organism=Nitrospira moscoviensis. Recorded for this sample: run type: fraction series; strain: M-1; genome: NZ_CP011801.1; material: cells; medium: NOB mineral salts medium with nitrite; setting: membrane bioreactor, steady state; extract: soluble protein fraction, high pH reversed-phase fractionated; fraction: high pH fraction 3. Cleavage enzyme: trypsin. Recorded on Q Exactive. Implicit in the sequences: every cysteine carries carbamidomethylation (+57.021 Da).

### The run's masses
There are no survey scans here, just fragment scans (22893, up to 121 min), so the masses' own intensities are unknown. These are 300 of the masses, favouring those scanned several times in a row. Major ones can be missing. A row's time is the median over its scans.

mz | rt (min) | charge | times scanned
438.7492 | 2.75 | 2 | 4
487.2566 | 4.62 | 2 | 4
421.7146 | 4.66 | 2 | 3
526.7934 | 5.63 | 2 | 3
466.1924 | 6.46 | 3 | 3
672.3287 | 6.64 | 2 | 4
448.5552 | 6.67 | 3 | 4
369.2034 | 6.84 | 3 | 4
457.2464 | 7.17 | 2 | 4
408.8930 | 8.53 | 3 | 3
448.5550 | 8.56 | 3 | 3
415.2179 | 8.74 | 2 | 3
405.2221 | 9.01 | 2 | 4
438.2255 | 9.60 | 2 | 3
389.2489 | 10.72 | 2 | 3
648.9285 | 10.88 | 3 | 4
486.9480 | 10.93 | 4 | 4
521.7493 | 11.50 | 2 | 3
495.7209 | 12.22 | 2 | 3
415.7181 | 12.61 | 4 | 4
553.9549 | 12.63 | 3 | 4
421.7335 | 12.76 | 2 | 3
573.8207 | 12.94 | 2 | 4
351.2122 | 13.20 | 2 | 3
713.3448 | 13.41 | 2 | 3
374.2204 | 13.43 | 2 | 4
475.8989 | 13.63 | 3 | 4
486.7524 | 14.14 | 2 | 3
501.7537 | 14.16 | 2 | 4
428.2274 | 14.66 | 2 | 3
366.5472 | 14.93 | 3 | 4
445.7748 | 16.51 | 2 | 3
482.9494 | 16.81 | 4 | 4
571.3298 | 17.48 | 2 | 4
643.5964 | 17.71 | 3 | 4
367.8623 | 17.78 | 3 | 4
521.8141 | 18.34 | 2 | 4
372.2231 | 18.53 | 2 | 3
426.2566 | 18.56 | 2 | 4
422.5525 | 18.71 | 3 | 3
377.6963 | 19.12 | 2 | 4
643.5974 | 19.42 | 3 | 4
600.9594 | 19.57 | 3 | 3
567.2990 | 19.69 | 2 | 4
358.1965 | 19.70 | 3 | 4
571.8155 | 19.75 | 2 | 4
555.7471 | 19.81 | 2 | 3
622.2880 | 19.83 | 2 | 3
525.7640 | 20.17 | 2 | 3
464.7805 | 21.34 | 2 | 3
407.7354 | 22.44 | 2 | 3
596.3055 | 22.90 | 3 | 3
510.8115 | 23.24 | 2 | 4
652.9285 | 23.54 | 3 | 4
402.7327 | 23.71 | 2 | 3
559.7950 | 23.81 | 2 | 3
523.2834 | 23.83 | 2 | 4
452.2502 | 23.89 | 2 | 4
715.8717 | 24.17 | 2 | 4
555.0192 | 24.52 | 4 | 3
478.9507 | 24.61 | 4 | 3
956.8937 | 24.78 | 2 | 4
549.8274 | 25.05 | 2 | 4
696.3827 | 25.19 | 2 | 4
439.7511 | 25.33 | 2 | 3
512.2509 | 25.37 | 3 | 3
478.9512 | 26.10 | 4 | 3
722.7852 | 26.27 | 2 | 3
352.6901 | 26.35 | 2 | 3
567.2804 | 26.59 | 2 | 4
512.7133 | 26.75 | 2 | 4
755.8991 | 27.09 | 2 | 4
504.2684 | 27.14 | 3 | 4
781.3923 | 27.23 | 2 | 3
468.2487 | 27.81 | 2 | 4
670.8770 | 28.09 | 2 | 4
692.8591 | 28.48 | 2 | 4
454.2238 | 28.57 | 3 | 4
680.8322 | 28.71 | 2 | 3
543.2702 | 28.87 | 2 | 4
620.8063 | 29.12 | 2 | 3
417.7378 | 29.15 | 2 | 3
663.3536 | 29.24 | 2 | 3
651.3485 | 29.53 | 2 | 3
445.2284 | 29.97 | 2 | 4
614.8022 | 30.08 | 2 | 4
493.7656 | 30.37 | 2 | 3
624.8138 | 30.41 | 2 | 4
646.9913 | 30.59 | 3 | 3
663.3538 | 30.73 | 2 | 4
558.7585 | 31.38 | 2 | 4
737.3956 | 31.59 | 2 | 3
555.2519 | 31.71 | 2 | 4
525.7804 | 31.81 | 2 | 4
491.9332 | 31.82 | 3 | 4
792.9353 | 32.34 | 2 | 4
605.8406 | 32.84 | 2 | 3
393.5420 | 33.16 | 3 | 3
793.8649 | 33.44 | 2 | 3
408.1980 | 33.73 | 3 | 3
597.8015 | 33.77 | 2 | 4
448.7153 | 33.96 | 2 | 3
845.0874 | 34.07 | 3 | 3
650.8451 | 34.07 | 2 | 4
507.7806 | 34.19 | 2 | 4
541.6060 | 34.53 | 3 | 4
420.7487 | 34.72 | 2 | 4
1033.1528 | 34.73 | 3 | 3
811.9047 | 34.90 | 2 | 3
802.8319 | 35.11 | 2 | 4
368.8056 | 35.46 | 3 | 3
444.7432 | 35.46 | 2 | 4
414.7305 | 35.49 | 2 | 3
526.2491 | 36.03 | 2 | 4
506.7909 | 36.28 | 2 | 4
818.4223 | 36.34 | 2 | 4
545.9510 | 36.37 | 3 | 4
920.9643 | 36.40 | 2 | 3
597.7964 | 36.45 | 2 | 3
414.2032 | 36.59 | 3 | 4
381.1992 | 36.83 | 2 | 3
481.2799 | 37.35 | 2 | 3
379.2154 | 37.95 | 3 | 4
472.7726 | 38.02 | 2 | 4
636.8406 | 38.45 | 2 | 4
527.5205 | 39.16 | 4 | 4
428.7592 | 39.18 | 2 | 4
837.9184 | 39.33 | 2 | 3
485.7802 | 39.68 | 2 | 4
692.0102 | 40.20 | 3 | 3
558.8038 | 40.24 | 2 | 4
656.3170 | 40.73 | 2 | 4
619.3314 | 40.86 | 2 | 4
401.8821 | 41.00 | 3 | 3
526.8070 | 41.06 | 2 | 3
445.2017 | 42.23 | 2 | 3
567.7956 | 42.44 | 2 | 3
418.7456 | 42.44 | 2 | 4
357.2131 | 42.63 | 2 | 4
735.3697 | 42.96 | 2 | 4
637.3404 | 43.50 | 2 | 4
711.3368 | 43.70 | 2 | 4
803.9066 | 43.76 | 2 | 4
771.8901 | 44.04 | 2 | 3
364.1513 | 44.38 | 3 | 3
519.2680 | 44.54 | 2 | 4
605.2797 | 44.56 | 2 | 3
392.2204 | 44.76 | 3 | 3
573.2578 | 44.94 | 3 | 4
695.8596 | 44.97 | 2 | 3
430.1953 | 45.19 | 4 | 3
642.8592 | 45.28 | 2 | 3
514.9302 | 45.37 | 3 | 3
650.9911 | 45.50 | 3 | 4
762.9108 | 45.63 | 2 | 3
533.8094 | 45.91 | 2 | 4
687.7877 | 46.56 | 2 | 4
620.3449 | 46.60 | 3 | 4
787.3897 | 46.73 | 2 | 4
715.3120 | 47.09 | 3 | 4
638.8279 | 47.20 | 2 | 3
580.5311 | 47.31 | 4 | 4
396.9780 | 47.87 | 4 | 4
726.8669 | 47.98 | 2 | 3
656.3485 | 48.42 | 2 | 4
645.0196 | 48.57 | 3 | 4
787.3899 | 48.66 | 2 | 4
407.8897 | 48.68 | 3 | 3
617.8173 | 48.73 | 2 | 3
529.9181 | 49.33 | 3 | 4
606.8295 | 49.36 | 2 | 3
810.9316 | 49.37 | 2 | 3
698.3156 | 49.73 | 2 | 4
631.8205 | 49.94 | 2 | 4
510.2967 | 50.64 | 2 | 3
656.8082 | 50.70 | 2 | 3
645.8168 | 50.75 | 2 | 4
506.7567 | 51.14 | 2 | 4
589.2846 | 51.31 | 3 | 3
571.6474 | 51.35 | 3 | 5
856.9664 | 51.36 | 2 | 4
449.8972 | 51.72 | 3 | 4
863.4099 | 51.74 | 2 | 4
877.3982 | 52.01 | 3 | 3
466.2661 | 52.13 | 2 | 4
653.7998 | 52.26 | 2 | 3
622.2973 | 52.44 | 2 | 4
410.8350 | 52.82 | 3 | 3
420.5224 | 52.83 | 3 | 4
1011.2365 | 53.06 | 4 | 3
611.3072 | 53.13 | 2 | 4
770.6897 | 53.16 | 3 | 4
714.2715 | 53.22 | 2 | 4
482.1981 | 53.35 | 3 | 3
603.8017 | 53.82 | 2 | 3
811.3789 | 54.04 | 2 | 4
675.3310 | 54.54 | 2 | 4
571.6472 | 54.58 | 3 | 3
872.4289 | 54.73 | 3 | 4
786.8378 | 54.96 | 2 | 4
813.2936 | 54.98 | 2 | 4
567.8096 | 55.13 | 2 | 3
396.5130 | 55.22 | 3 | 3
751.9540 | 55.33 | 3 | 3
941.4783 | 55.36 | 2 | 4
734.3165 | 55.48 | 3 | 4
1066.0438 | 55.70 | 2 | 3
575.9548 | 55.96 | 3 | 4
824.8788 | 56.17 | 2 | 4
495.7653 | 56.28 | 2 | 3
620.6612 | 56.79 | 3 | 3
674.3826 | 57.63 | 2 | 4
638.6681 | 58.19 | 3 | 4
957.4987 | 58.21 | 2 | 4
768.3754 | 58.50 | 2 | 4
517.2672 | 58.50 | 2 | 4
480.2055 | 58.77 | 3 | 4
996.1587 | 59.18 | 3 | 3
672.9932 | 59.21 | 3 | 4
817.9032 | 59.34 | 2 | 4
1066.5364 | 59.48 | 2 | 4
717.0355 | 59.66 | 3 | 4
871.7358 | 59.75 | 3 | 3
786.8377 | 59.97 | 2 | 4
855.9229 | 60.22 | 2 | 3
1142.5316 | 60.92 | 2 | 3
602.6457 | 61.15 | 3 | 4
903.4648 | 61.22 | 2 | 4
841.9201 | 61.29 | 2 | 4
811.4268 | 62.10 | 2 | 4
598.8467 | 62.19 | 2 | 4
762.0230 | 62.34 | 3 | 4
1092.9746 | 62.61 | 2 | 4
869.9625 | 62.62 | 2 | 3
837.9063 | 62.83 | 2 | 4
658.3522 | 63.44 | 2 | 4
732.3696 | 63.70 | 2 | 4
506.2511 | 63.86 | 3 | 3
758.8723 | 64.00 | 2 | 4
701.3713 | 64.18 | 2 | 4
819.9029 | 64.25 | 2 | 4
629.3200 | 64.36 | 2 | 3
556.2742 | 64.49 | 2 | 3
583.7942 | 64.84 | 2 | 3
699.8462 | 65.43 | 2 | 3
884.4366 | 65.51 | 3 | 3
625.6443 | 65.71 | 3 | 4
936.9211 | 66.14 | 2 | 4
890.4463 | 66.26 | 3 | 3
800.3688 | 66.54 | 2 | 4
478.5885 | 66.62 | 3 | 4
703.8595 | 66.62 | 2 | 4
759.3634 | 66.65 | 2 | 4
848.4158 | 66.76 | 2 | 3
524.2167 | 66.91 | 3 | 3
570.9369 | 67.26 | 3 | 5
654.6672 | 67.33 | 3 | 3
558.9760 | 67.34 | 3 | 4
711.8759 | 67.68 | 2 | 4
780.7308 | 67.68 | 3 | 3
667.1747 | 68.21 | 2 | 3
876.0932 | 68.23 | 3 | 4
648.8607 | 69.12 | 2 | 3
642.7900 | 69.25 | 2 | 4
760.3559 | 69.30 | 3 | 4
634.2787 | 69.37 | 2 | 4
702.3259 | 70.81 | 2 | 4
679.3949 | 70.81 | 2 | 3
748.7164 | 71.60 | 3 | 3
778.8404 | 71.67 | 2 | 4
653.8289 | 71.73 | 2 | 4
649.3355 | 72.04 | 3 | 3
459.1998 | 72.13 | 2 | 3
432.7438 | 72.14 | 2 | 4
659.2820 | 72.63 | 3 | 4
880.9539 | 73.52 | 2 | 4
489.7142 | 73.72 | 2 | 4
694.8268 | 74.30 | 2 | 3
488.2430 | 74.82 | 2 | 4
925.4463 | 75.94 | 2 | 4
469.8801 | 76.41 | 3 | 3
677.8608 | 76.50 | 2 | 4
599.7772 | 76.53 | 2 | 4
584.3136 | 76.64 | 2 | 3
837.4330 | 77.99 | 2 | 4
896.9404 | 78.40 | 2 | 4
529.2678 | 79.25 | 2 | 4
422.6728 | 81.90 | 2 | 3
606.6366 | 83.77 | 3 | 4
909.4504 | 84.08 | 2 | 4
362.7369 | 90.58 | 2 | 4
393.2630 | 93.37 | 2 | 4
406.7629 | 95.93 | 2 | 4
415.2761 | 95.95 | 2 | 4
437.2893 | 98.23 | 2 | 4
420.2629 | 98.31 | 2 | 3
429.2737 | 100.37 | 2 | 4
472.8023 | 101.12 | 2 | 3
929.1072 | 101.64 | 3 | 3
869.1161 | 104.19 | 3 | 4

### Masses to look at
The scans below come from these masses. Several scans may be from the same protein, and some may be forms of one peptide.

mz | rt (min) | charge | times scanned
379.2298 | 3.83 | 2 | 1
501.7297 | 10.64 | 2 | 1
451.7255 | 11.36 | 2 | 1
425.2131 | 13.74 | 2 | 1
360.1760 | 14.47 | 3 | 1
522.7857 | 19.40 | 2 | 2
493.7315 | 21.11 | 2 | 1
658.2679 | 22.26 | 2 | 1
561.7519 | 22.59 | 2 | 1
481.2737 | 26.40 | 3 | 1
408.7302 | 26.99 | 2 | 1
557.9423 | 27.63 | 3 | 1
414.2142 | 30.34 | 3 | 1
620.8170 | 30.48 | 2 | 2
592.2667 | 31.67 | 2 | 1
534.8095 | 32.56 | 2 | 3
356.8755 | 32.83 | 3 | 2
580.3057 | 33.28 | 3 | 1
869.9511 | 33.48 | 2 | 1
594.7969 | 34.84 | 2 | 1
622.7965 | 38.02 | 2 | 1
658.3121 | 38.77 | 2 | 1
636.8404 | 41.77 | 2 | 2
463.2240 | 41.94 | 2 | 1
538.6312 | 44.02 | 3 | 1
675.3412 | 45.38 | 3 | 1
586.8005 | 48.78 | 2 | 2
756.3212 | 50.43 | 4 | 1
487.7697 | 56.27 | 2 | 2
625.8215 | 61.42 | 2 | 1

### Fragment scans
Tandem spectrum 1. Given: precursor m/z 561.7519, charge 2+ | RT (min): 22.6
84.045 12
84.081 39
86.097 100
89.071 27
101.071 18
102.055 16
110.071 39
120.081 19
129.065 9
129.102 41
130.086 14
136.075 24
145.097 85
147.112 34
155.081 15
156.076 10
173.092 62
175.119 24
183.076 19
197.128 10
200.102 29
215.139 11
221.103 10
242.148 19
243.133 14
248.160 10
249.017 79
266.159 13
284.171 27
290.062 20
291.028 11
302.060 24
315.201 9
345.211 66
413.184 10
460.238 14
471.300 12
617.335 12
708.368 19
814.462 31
What each peak is: none made
Peptide: none found

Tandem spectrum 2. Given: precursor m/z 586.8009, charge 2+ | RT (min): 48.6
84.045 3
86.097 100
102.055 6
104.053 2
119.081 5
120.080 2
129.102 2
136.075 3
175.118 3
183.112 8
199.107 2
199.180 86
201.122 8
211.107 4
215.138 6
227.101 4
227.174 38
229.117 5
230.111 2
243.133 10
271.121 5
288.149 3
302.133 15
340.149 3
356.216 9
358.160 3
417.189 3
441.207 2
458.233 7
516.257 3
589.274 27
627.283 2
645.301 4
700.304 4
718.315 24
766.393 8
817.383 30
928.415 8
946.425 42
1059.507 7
What each peak is: y3 at 302.133, y4 at 458.233, y5 at 589.274, y6 at 718.315, y7 at 817.383, y8 at 946.425, y9 at 1059.507, b2 at 227.174, b3 at 356.216, y4-NH3 at 441.207, y6-H2O at 700.304, y8-H2O at 928.415, a2 at 199.180, internal PE-CO at 199.107, internal EV-CO at 201.122, internal EV-H2O at 211.107, internal LE-CO at 215.138, internal PE at 227.101, internal EV at 229.117, internal LE at 243.133, internal MR at 288.149, internal EVE-H2O at 340.149, internal EVE at 358.160, internal EMR at 417.189, internal VEMR at 516.257, E-H2O immonium at 84.045, L/I immonium at 86.097, E immonium at 102.055, M immonium at 104.053
Peptide: LLEVEMRPEG
P(correct): 99%
Protein: Nitrogen assimilation regulatory protein NtrX (ntrX, A0A0K2G9K9)

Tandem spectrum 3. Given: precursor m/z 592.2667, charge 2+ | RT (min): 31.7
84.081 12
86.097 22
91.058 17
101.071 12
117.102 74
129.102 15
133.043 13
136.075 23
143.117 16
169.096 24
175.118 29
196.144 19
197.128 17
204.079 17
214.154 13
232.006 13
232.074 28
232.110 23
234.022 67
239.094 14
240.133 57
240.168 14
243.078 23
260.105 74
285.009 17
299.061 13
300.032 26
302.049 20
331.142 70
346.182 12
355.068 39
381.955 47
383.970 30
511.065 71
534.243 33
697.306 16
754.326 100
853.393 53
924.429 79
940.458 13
What each peak is: y1 at 175.118, y3 at 346.182, y5 at 534.243, y6 at 697.306, y7 at 754.326, y8 at 853.393, y9 at 924.429, b2 at 260.105, b3 at 331.142, a2 at 232.110, internal CA-CO at 204.079, internal CA at 232.074, C(cam) immonium at 133.043, Y immonium at 136.075
Peptide: VCAVGYGMGNR
P(correct): 99%
Protein: phosphoglycolate phosphatase (NITMOv2_4604, A0A0K2GJ61)

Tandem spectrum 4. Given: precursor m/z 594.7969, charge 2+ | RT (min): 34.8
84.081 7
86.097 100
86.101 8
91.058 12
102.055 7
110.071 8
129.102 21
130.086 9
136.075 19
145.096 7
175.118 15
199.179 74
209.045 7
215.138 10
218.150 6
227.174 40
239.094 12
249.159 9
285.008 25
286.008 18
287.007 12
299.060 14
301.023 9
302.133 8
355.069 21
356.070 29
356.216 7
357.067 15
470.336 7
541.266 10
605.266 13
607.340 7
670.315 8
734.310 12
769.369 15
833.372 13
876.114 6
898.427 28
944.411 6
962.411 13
Relative to scan 2, this peptide measures about 15.99 Da heavier. The peaks in common include scan 2's b2, b3 and y3. Shifted by that mass: that scan's y5 to 605.266, y6 to 734.310, y7 to 833.372, y8 to 962.411.
What each peak is: y3 at 302.133, y5 at 605.266, y6 at 734.310, y7 at 833.372, y8 at 962.411, b2 at 227.174, b3 at 356.216, y5-CH4SO at 541.266, y6-CH4SO at 670.315, y8-CH4SO at 898.427, y8-H2O at 944.411, a2 at 199.179, L/I immonium at 86.097, E immonium at 102.055
Peptide: LLEVEM[Oxidation]RPEG
P(correct): 99%
Protein: Nitrogen assimilation regulatory protein NtrX (ntrX, A0A0K2G9K9)

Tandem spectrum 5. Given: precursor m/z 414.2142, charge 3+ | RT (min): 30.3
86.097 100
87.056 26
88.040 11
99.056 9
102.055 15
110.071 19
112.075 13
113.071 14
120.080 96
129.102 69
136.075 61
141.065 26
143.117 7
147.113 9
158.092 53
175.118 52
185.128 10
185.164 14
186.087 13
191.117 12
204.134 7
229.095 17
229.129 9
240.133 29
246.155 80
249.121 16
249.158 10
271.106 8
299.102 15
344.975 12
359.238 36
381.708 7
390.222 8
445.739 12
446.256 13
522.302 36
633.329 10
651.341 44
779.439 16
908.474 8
What each peak is: y1 at 175.118, y2 at 246.155, y3 at 359.238, y4 at 522.302, y5 at 651.341, y6 at 779.439, y6 2+ at 390.222, y7 at 908.474, b2 at 186.087, y2-NH3 at 229.129, y5-H2O at 633.329, y6-NH3 2+ at 381.708, y7-H2O 2+ at 445.739, a1 at 87.056, a2 at 158.092, internal IA at 185.128, L/I immonium at 86.097, E immonium at 102.055, F immonium at 120.080, Y immonium at 136.075
Peptide: NAFEKEYIAR
P(correct): 99%
Protein: Nitrogen assimilation regulatory protein NtrX (ntrX, A0A0K2G9K9)

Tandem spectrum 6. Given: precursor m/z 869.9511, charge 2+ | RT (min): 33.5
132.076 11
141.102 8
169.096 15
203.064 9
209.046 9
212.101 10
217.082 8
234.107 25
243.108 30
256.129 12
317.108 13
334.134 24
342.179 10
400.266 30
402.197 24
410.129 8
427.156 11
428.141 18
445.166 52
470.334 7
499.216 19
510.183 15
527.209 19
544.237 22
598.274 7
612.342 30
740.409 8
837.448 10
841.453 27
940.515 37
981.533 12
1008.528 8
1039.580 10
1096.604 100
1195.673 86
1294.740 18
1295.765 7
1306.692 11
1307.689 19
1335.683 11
What each peak is: y3 at 400.266, y5 at 612.342, y6 at 740.409, y7 at 841.453, y8 at 940.515, y9 at 1039.580, y10 at 1096.604, y11 at 1195.673, y12 at 1294.740, b2 at 203.064, b3 at 317.108, b4 at 445.166, b5 at 544.237, b4-H2O at 427.156, b4-NH3 at 428.141, b5-NH3 at 527.209, internal NQ at 243.108
Peptide: SDNQVVGVVTQPDRPK
P(correct): 99%
Protein: Methionyl-tRNA formyltransferase (fmt, A0A0K2G7B3)

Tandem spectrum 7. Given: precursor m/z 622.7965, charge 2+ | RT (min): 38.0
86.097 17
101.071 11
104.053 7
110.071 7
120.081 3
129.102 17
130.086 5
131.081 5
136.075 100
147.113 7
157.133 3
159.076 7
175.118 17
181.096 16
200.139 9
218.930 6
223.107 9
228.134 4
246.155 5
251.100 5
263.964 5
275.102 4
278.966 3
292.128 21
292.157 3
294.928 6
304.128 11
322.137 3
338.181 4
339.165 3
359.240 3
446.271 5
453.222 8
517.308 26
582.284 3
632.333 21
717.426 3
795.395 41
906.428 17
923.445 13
What each peak is: y1 at 175.118, y2 at 246.155, y3 at 359.240, y4 at 446.271, y5 at 517.308, y6 at 632.333, y7 at 795.395, y8 at 923.445, b2 at 159.076, b3 at 322.137, y8-NH3 at 906.428, y8-H2O 2+ at 453.222, b3-H2O at 304.128, a2 at 131.081, internal SY-CO at 223.107, internal SY at 251.100, internal YQ at 292.128, L/I immonium at 86.097, Q immonium at 101.071, Y immonium at 136.075
Peptide: ASYQYDASLAR
P(correct): 99%
Protein: Rubrerythrin diiron-binding domain-containing protein (NITMOv2_0701, A0A0K2G951)

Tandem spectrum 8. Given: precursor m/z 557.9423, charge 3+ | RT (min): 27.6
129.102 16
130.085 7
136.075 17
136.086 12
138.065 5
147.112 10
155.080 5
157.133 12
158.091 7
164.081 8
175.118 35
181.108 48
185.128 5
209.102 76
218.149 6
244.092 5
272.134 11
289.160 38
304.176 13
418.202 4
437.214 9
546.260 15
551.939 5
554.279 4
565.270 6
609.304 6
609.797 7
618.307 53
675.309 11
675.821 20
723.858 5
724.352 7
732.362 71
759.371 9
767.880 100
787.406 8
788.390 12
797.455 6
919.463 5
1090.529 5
What each peak is: y1 at 175.118, y2 at 289.160, y3 at 418.202, y4 at 546.260, y5 at 675.309, y6 at 788.390, y8 2+ at 554.279, y9 2+ at 618.307, y10 2+ at 675.821, y11 2+ at 732.362, y12 2+ at 767.880, b2 at 209.102, b4 at 437.214, b5 at 565.270, y1-NH3 at 158.091, y2-NH3 at 272.134, y8-NH3 at 1090.529, y9-H2O 2+ at 609.304, y9-NH3 2+ at 609.797, y12-NH3 2+ at 759.371, b3-H2O at 304.176, a2 at 181.108, precursor-H2O 3+ at 551.939, internal AL-CO at 157.133, internal AL at 185.128, internal DQ at 244.092, Y immonium at 136.075
Peptide: HALDQYRLEQENR
P(correct): 99%
Protein: Nitrogen assimilation regulatory protein NtrX (ntrX, A0A0K2G9K9)

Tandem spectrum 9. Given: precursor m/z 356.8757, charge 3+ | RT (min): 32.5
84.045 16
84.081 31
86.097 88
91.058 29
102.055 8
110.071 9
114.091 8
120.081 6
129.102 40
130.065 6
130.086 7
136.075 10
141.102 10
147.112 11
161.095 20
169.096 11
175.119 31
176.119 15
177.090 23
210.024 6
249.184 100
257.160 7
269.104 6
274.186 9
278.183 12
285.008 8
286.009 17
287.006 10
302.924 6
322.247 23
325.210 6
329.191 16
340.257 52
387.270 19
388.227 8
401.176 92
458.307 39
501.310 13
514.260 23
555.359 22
What each peak is: y1 at 175.119, y2 at 274.186, y3 at 387.270, y4 at 458.307, y5 at 555.359, y5 2+ at 278.183, b3 at 401.176, b4 at 514.260, y2-NH3 at 257.160, E-H2O immonium at 84.045, L/I immonium at 86.097, E immonium at 102.055
Peptide: REDIPALVR
P(correct): 99%
Protein: Nitrogen assimilation regulatory protein NtrX (ntrX, A0A0K2G9K9)

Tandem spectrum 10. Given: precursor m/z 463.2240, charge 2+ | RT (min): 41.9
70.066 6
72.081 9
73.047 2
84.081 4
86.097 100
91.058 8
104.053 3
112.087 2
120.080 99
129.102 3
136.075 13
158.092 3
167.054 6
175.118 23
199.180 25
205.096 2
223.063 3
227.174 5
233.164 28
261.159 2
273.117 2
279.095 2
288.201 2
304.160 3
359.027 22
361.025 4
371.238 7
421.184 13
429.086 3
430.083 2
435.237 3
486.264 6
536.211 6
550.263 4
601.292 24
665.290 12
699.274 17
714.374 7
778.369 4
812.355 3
What each peak is: y1 at 175.118, y3 at 421.184, y4 at 536.211, y5 at 699.274, y6 at 812.355, b2 at 227.174, y1-NH3 at 158.092, y2-NH3 at 273.117, a2 at 199.180, internal YD at 279.095, L/I immonium at 86.097, M immonium at 104.053, R-NH3 immonium at 112.087, Y immonium at 136.075
Peptide: LLYDMDR
P(correct): 90%
Protein: Uncharacterized protein (NITMOv2_3176, A0A0K2GF38)

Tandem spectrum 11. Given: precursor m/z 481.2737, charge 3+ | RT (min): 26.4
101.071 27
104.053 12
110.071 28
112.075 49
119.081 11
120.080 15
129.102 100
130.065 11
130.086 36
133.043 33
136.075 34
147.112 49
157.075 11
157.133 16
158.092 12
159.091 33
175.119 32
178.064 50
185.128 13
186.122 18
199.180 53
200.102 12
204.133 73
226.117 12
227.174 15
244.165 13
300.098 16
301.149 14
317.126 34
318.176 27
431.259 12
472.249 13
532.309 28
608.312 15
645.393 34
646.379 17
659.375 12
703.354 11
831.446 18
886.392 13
What each peak is: y1 at 147.112, y2 at 204.133, y7 at 703.354, y8 at 831.446, y12 2+ at 608.312, b2 at 227.174, y1-H2O at 129.102, y1-NH3 at 130.086, y2-H2O at 186.122, y5-NH3 at 472.249, a2 at 199.180, Q immonium at 101.071
Peptide: ILAANQKDVDAVGK
P(correct): 90%
Protein: Gamma-glutamyl phosphate reductase (proA, A0A0K2GAX5)

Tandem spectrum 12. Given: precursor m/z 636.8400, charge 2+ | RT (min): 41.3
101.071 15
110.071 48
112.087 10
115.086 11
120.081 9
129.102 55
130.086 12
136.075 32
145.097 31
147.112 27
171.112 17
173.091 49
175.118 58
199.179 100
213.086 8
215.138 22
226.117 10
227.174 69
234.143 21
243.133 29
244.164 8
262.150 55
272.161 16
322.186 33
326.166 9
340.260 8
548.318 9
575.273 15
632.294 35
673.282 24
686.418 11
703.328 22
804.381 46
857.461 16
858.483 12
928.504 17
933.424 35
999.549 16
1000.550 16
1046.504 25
What each peak is: y1 at 175.118, y2 at 262.150, y5 at 575.273, y6 at 632.294, y7 at 703.328, y8 at 804.381, y9 at 933.424, y10 at 1046.504, b2 at 227.174, b3 at 340.260, a2 at 199.179, internal TA-CO at 145.097, internal TA at 173.091, internal IE-CO at 215.138, internal AGP at 226.117, internal IE at 243.133, R-NH3 immonium at 112.087
Peptide: LLIETAGPTN[Deamidated]SR
P(correct): 98%
Protein: Nitrogen assimilation regulatory protein NtrX (ntrX, A0A0K2G9K9)

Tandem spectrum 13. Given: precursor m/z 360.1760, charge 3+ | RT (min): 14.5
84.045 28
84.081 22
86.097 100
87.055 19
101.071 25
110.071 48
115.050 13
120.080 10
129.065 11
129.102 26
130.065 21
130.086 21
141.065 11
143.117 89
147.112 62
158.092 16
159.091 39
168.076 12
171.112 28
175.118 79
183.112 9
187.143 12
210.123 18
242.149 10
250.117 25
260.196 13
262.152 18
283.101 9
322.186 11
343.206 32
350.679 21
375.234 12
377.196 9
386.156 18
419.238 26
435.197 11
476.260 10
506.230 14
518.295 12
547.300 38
What each peak is: y1 at 175.118, y2 at 262.152, y3 at 375.234, y1-NH3 at 158.092, b3-H2O at 386.156, E-H2O immonium at 84.045, L/I immonium at 86.097, N immonium at 87.055, H immonium at 110.071, W immonium at 159.091
Peptide: EHHWNISR
P(correct): 90%
Protein: Nitrogen assimilation regulatory protein NtrX (ntrX, A0A0K2G9K9)

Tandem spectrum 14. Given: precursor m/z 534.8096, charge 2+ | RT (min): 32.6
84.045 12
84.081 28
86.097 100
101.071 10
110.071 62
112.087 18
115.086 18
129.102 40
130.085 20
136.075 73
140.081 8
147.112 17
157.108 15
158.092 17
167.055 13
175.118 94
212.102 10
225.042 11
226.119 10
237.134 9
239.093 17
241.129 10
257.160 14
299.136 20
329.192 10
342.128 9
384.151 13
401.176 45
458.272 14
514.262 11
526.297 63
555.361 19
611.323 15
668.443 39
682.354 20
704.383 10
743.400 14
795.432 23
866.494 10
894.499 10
Same neutral mass as scan 9, at another charge and at about the same time. Shared peaks include that scan's b3, b4, y1 and y5.
What each peak is: y1 at 175.118, y5 at 555.361, y6 at 668.443, b3 at 401.176, b4 at 514.262, b6 at 682.354, b7 at 795.432, b8 at 894.499, y1-H2O at 157.108, y1-NH3 at 158.092, y2-NH3 at 257.160, b3-NH3 at 384.151, precursor-NH3 2+ at 526.297, E-H2O immonium at 84.045, L/I immonium at 86.097, R-NH3 immonium at 112.087
Peptide: REDIPALVR
P(correct): 99%
Protein: Nitrogen assimilation regulatory protein NtrX (ntrX, A0A0K2G9K9)

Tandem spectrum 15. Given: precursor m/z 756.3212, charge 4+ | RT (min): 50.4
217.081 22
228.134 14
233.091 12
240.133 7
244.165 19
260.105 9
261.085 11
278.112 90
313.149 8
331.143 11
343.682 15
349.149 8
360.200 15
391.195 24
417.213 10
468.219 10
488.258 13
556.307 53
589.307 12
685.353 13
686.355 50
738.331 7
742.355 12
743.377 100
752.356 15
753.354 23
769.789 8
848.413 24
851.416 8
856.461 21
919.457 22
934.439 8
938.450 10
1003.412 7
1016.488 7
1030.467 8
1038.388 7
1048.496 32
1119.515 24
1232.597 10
What each peak is: none made
Peptide: unassigned
Part of the spectrum fits: YNLAEAYEPTNPK/2 at m/z 755.36, with y2 at 244.165, b2 at 278.112, b3 at 391.195, y5 at 556.307, y6 at 685.353, y7 at 848.413, y8 at 919.457, y9 at 1048.496

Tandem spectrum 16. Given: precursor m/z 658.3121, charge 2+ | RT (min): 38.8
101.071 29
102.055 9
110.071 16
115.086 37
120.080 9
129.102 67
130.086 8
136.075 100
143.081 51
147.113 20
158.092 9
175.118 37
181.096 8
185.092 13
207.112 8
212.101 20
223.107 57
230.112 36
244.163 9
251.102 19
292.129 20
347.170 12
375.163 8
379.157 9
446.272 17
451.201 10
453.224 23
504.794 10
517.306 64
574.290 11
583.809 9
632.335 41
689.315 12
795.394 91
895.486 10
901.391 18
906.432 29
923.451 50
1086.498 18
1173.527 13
Against scan 7, the neutral mass is about 71.03 Da heavier. Shared peaks include scan 7's y1, y4, y5, y6, y7 and y8. Moved by the same mass: scan 7's b2 to 230.112 (b3 here).
What each peak is: y1 at 175.118, y4 at 446.272, y5 at 517.306, y6 at 632.335, y7 at 795.394, y8 at 923.451, b2 at 143.081, b3 at 230.112, y1-NH3 at 158.092, y8-NH3 at 906.432, y8-H2O 2+ at 453.224, b3-H2O at 212.101, b4-H2O at 375.163, a2 at 115.086, internal SY-CO at 223.107, internal SY at 251.102, internal YQ at 292.129, internal SYQ at 379.157, Q immonium at 101.071, Y immonium at 136.075
Peptide: AASYQYDASLAR
P(correct): 99%
Protein: Rubrerythrin diiron-binding domain-containing protein (NITMOv2_0701, A0A0K2G951)

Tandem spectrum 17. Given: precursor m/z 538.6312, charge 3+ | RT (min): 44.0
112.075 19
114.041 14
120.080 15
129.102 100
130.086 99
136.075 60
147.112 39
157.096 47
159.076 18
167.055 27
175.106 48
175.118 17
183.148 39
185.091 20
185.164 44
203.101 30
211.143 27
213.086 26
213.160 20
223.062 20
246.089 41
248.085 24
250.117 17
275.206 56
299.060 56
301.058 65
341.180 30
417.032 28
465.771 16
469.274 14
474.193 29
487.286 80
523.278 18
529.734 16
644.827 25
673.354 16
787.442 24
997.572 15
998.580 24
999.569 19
What each peak is: y1 at 175.118, y9 2+ at 465.771, y13 2+ at 644.827, b2 at 213.160, a2 at 185.164
Peptide: VLIGGEN[Deamidated]GTGKELVAR
P(correct): 80%
Protein: Nitrogen assimilation regulatory protein NtrX (ntrX, A0A0K2G9K9), if the peptide is right

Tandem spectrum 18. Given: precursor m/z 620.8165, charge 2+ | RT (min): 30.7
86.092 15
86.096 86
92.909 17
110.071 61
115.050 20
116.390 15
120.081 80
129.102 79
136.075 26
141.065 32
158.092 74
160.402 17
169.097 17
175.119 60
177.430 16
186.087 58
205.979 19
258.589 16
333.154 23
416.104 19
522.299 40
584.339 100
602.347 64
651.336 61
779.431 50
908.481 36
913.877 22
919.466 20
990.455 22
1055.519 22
The same neutral mass as scan 5, in a different charge state and at about the same time. Shared peaks include scan 5's b2, y1, y4, y5, y6 and y7.
What each peak is: y1 at 175.119, y4 at 522.299, y5 at 651.336, y6 at 779.431, y7 at 908.481, b2 at 186.087, b3 at 333.154, a2 at 158.092, L/I immonium at 86.096, F immonium at 120.081, Y immonium at 136.075
Peptide: NAFEKEYIAR
P(correct): 99%
Protein: Nitrogen assimilation regulatory protein NtrX (ntrX, A0A0K2G9K9)

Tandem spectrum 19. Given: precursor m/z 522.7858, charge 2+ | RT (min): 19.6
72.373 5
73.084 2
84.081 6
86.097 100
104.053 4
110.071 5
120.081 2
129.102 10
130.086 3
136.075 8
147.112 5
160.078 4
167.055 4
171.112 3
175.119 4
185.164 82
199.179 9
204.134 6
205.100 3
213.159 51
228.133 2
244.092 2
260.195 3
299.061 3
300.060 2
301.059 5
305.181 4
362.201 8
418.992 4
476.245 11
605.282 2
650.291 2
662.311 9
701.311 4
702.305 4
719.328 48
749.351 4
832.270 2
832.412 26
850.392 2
What each peak is: y1 at 147.112, y2 at 204.134, y3 at 305.181, y4 at 362.201, y5 at 476.245, y6 at 605.282, y7 at 662.311, y8 at 719.328, y9 at 832.412, b2 at 213.159, y1-H2O at 129.102, y1-NH3 at 130.086, y8-NH3 at 702.305, a2 at 185.164, internal IG at 171.112, internal IGG at 228.133, internal EN at 244.092, K-NH3 immonium at 84.081, L/I immonium at 86.097
Peptide: VLIGGENGTGK
P(correct): 99%
Protein: Nitrogen assimilation regulatory protein NtrX (ntrX, A0A0K2G9K9)

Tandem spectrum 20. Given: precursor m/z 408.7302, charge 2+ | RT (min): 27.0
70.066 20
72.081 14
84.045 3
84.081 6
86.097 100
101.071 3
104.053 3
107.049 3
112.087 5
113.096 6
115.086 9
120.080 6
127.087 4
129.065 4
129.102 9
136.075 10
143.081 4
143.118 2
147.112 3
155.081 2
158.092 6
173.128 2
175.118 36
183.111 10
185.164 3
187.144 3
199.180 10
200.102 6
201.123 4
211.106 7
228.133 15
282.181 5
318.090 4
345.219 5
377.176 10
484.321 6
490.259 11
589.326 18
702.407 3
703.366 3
What each peak is: y1 at 175.118, y3 at 377.176, y4 at 490.259, y5 at 589.326, y6 at 703.366, b2 at 228.133, y1-NH3 at 158.092, b2-NH3 at 211.106, internal LS-CO at 173.128, internal LS-H2O at 183.111, internal LS at 201.123, V immonium at 72.081, L/I immonium at 86.097, R-NH3 immonium at 112.087
Peptide: LNVLSDR
P(correct): 99%
Protein: Uncharacterized protein (NITMOv2_3176, A0A0K2GF38)

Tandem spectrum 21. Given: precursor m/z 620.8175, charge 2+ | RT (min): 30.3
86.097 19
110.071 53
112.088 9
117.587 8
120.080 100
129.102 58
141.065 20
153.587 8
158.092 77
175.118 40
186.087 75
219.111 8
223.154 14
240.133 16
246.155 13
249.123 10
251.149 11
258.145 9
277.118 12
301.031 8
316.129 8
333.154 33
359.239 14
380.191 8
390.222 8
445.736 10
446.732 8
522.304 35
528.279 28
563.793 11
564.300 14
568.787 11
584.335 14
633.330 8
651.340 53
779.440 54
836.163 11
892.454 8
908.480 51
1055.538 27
The same neutral mass as scan 5, at another charge and at about the same time. The peaks in common include scan 5's y1, y2, y3, y4, y5, y6, y6 2+ and y7.
What each peak is: y1 at 175.118, y2 at 246.155, y3 at 359.239, y4 at 522.304, y5 at 651.340, y6 at 779.440, y6 2+ at 390.222, y7 at 908.480, y8 at 1055.538, y8 2+ at 528.279, y9 2+ at 563.793, b2 at 186.087, b3 at 333.154, y5-H2O at 633.330, y7-H2O 2+ at 445.736, b3-NH3 at 316.129, a2 at 158.092, internal AF at 219.111, internal EK-H2O at 240.133, internal FE-CO at 249.123, internal EK at 258.145, internal FE at 277.118, L/I immonium at 86.097, R-NH3 immonium at 112.088, F immonium at 120.080, y9 2+ iso1 at 564.300
Peptide: NAFEKEYIAR
P(correct): 99%
Protein: Nitrogen assimilation regulatory protein NtrX (ntrX, A0A0K2G9K9)

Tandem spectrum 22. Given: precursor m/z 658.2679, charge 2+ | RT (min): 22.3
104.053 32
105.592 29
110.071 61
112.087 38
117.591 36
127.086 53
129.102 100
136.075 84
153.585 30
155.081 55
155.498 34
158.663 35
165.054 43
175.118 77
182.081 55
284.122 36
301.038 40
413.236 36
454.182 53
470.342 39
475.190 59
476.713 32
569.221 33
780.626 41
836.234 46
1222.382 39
What each peak is: none made
Peptide: unassigned

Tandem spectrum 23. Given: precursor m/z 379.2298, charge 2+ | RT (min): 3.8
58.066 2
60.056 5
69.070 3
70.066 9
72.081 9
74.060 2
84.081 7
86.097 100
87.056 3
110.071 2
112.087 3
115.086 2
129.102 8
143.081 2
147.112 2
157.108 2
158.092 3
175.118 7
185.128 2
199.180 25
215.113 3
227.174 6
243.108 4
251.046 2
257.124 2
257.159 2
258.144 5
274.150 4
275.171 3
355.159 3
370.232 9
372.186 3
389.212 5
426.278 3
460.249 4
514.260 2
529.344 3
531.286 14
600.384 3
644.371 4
What each peak is: y1 at 147.112, y2 at 275.171, y3 at 389.212, y4 at 460.249, y5 at 531.286, y6 at 644.371, b2 at 227.174, y1-H2O at 129.102, y2-H2O at 257.159, y2-NH3 at 258.144, y3-NH3 at 372.186, y5-NH3 at 514.260, a2 at 199.180, internal AA-CO at 115.086, internal AA at 143.081, internal LA at 185.128, internal NQ-CO at 215.113, internal NQ at 243.108, internal AAN at 257.124, K-NH3 immonium at 84.081, L/I immonium at 86.097, N immonium at 87.056
Peptide: ILAANQK
P(correct): 99%
Protein: Gamma-glutamyl phosphate reductase (proA, A0A0K2GAX5)

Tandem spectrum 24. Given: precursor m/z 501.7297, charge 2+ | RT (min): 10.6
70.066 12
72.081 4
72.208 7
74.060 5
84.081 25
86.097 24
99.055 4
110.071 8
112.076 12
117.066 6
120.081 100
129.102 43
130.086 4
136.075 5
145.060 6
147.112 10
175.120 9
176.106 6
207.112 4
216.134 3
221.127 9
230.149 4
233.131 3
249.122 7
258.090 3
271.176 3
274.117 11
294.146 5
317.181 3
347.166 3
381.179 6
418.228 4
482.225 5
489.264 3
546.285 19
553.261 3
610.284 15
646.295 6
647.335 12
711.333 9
What each peak is: y1 at 147.112, y2 at 294.146, y3 at 381.179, y4 at 482.225, y5 at 553.261, y6 at 610.284, y7 at 711.333, b2 at 145.060, y1-H2O at 129.102, y1-NH3 at 130.086, y2-CH4SO at 230.149, y3-CH4SO at 317.181, y4-CH4SO at 418.228, y5-CH4SO at 489.264, y6-CH4SO at 546.285, y7-CH4SO at 647.335, y7-H2O 2+ at 347.166, b3-H2O at 274.117, a2 at 117.066, internal FT-CO at 221.127, internal FT at 249.122, T immonium at 74.060, K-NH3 immonium at 84.081, F immonium at 120.081
Peptide: GSFTGATSM[Oxidation]K
P(correct): 99%
Protein: Nitrogen assimilation regulatory protein NtrX (ntrX, A0A0K2G9K9)

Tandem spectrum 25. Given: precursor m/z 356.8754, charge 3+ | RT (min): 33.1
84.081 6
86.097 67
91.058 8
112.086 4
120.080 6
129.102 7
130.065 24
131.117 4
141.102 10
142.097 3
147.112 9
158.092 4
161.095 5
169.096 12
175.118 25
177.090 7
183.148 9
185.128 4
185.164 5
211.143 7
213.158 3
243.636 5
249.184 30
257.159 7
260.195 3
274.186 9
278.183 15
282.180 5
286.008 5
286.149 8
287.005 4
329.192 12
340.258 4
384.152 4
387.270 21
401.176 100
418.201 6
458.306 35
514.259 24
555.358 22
The same neutral mass as scan 14, in a different charge state. Recurring here: that scan's b3, b4, y1 and y5.
What each peak is: y1 at 175.118, y2 at 274.186, y3 at 387.270, y4 at 458.306, y5 at 555.358, y5 2+ at 278.183, b2 at 286.149, b3 at 401.176, b4 at 514.259, y1-NH3 at 158.092, y2-NH3 at 257.159, b3-NH3 at 384.152, internal PA-CO at 141.102, internal PA at 169.096, internal IP-CO at 183.148, internal AL at 185.128, internal LV-CO at 185.164, internal IP at 211.143, internal LV at 213.158, internal IPA at 282.180, L/I immonium at 86.097, R-NH3 immonium at 112.086
Peptide: REDIPALVR
P(correct): 99%
Protein: Nitrogen assimilation regulatory protein NtrX (ntrX, A0A0K2G9K9)

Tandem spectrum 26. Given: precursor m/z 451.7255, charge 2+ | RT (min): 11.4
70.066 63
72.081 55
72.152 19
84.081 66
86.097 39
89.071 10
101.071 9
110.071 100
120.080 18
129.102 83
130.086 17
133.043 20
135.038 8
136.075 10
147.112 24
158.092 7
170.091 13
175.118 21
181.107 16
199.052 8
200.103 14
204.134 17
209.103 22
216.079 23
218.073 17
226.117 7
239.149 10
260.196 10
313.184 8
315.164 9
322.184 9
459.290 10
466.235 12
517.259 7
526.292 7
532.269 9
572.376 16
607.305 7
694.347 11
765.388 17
What each peak is: y1 at 175.118, y3 at 466.235, y5 at 694.347, y6 at 765.388, b2 at 209.103, b3 at 322.184, y1-NH3 at 158.092, a2 at 181.107, L/I immonium at 86.097, Q immonium at 101.071, H immonium at 110.071, Y immonium at 136.075
Peptide: HALDQYR
P(correct): 98%
Protein: Nitrogen assimilation regulatory protein NtrX (ntrX, A0A0K2G9K9)

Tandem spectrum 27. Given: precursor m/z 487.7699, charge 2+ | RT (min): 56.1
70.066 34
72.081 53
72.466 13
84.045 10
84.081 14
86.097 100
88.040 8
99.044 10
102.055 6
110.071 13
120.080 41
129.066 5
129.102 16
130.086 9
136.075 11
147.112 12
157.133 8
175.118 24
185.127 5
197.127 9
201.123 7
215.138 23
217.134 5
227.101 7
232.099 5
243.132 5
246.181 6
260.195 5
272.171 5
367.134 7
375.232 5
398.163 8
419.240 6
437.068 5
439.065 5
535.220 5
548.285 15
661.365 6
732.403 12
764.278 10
What each peak is: y1 at 175.118, y3 at 419.240, y4 at 548.285, y5 at 661.365, y6 at 732.403, b2 at 243.132, a1 at 102.055, a2 at 215.138, E-H2O immonium at 84.045, L/I immonium at 86.097
Peptide: EIAIELMR
P(correct): 99%
Protein: Gamma-glutamyl phosphate reductase (proA, A0A0K2GAX5)

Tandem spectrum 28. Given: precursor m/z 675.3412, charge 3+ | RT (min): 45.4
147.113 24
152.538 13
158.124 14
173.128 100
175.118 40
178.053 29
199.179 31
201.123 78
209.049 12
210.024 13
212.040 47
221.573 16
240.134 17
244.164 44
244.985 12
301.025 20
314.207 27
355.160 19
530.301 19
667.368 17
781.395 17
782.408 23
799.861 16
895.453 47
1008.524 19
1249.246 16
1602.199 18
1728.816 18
What each peak is: y1 at 175.118, y5 at 530.301, y6 at 667.368, y8 at 781.395, y9 at 895.453, y10 at 1008.524, b2 at 201.123, b3 at 314.207, a2 at 173.128
Peptide: TVLIGDSTNDINGGHNAGIR
P(correct): 90%
Protein: phosphoglycolate phosphatase (NITMOv2_4604, A0A0K2GJ61)

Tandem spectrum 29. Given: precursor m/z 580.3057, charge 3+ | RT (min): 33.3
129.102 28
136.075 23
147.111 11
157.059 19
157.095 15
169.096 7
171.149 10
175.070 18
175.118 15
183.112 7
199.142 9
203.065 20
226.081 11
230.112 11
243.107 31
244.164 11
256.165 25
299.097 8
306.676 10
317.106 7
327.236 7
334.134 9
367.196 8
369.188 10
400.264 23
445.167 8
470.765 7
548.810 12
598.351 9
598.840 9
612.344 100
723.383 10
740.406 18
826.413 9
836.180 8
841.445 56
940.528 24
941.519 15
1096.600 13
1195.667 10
The same neutral mass as scan 6, in a different charge state and at about the same time. The peaks in common include that scan's b4, y3, y5, y6, y7, y8, y10 and y11.
What each peak is: y1 at 147.111, y2 at 244.164, y3 at 400.264, y5 at 612.344, y5 2+ at 306.676, y6 at 740.406, y7 at 841.445, y8 at 940.528, y8 2+ at 470.765, y10 at 1096.600, y10 2+ at 548.810, y11 at 1195.667, y11 2+ at 598.351, b2 at 203.065, b3 at 317.106, b4 at 445.167, y1-H2O at 129.102, y6-NH3 at 723.383, b3-H2O at 299.097, a2 at 175.070, internal VG at 157.095, internal VV-CO at 171.149, internal VV at 199.142, internal TQ at 230.112, internal NQ at 243.107, internal VVG at 256.165, internal PDR at 369.188
Peptide: SDNQVVGVVTQPDRPK
P(correct): 99%
Protein: Methionyl-tRNA formyltransferase (fmt, A0A0K2G7B3)

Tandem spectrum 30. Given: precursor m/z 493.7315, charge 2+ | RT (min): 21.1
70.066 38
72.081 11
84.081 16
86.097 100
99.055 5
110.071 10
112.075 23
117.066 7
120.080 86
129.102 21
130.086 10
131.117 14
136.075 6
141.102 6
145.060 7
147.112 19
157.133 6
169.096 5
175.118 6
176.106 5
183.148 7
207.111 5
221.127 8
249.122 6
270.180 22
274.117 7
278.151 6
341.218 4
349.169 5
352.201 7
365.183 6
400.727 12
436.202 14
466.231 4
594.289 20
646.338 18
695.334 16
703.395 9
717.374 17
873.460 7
Compared with scan 24, this peptide measures about 16.00 Da lighter. The peaks in common include that scan's b2 and y1. Moved by the same mass: scan 24's y2 to 278.151, y3 to 365.183, y4 to 466.231, y6 to 594.289, y7 to 695.334.
What each peak is: y1 at 147.112, y2 at 278.151, y3 at 365.183, y4 at 466.231, y6 at 594.289, y7 at 695.334, b2 at 145.060, y1-H2O at 129.102, y1-NH3 at 130.086, b3-H2O at 274.117, a2 at 117.066, K-NH3 immonium at 84.081, F immonium at 120.080
Peptide: GSFTGATSMK
P(correct): 99%
Protein: Nitrogen assimilation regulatory protein NtrX (ntrX, A0A0K2G9K9)

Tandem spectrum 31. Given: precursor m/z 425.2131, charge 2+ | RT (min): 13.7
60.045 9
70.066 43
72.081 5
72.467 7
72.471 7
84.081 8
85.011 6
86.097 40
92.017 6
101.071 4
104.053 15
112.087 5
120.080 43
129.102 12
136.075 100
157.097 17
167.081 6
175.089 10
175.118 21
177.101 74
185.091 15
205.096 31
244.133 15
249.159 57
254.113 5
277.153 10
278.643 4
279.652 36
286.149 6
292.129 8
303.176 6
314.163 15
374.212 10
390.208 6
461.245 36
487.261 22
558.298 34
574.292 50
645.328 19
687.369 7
What each peak is: y1 at 175.118, y2 at 303.176, y3 at 374.212, y4 at 461.245, y5 at 558.298, y5 2+ at 279.652, y6 at 645.328, b2 at 205.096, b3 at 292.129, y2-NH3 at 286.149, y6-H2O 2+ at 314.163, a2 at 177.101, internal SP-CO at 157.097, internal SP-H2O at 167.081, internal SP at 185.091, S immonium at 60.045, P immonium at 70.066, Q immonium at 101.071, R-NH3 immonium at 112.087, F immonium at 120.080
Peptide: GFSPSAQR
P(correct): 99%
Protein: Uncharacterized protein (NITMOv2_3176, A0A0K2GF38)

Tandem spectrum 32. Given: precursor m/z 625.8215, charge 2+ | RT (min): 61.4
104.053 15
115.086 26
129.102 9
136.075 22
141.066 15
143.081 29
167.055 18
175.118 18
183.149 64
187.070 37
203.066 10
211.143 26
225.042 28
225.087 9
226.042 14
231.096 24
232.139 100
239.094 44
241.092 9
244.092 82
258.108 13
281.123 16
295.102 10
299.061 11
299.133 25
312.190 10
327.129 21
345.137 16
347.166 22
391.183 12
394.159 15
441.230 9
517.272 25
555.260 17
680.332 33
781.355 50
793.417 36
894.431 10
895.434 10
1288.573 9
What each peak is: y1 at 175.118, y2 at 232.139, y3 at 347.166, y5 at 517.272, y6 at 680.332, y7 at 793.417, b2 at 143.081, b3 at 258.108, b4 at 345.137, b4-H2O at 327.129, a2 at 115.086, Y immonium at 136.075
Peptide: AADSILYGLN[Deamidated]GR
P(correct): 99%
Protein: Uncharacterized protein (NITMOv2_3176, A0A0K2GF38)

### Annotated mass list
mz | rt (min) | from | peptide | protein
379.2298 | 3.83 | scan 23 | ILAANQK | proA
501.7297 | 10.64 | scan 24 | GSFTGATSM[Oxidation]K | ntrX
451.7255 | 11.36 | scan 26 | HALDQYR | ntrX
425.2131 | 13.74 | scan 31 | GFSPSAQR | Uncharacterized protein (A0A0K2GF38)
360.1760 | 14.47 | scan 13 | EHHWNISR | ntrX
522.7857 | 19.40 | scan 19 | VLIGGENGTGK | ntrX
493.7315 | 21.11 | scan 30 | GSFTGATSMK | ntrX
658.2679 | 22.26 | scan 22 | not assigned | -
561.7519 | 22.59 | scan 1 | not assigned | -
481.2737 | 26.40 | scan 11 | ILAANQKDVDAVGK | proA
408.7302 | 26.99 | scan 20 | LNVLSDR | Uncharacterized protein (A0A0K2GF38)
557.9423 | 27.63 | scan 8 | HALDQYRLEQENR | ntrX
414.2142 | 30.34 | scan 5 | NAFEKEYIAR | ntrX
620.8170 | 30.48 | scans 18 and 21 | NAFEKEYIAR | ntrX
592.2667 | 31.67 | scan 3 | VCAVGYGMGNR | phosphoglycolate phosphatase (A0A0K2GJ61)
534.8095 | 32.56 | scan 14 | REDIPALVR | ntrX
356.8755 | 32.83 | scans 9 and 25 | REDIPALVR | ntrX
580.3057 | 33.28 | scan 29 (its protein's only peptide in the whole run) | SDNQVVGVVTQPDRPK | fmt (rests on one peptide)
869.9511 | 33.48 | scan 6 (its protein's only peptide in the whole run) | SDNQVVGVVTQPDRPK | fmt (rests on one peptide)
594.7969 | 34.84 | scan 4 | LLEVEM[Oxidation]RPEG | ntrX
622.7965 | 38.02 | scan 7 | ASYQYDASLAR | Rubrerythrin diiron-binding domain-containing protein (A0A0K2G951)
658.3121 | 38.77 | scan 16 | AASYQYDASLAR | Rubrerythrin diiron-binding domain-containing protein (A0A0K2G951)
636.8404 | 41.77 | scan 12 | LLIETAGPTN[Deamidated]SR | ntrX
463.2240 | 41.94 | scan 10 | LLYDMDR | Uncharacterized protein (A0A0K2GF38)
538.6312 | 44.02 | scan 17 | VLIGGEN[Deamidated]GTGKELVAR (uncertain) | ntrX, if the peptide is right
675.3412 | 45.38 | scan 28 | TVLIGDSTNDINGGHNAGIR | phosphoglycolate phosphatase (A0A0K2GJ61)
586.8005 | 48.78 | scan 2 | LLEVEMRPEG | ntrX
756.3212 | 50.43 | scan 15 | not assigned | -
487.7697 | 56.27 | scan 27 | EIAIELMR | proA
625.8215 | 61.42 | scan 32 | AADSILYGLN[Deamidated]GR | Uncharacterized protein (A0A0K2GF38)

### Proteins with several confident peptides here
- Scans 2, 4, 5, 8, 9, 12, 13, 14, 18, 19, 21, 24, 25, 26 and 30: 9 peptides of Nitrogen assimilation regulatory protein NtrX (ntrX, A0A0K2G9K9). These scans cover residues 116-128, 152-174, 215-224, 315-323, 417-426, 430-437 and 455-464 of its 464 residues. Scan 17 may belong here too.
- Scans 3 and 28: 2 peptides of phosphoglycolate phosphatase (NITMOv2_4604, A0A0K2GJ61). These scans cover residues 163-193 of its 216 residues.
- Scans 7 and 16: 2 peptides of Rubrerythrin diiron-binding domain-containing protein (NITMOv2_0701, A0A0K2G951). These scans cover residues 2-13 of its 321 residues.
- Scans 10, 20, 31 and 32: 4 peptides of Uncharacterized protein (NITMOv2_3176, A0A0K2GF38). These scans cover residues 63-69, 155-161, 292-299 and 302-313 of its 481 residues.
- Scans 11, 23 and 27: 3 peptides of Gamma-glutamyl phosphate reductase (proA, A0A0K2GAX5). These scans cover residues 50-63 and 197-204 of its 454 residues.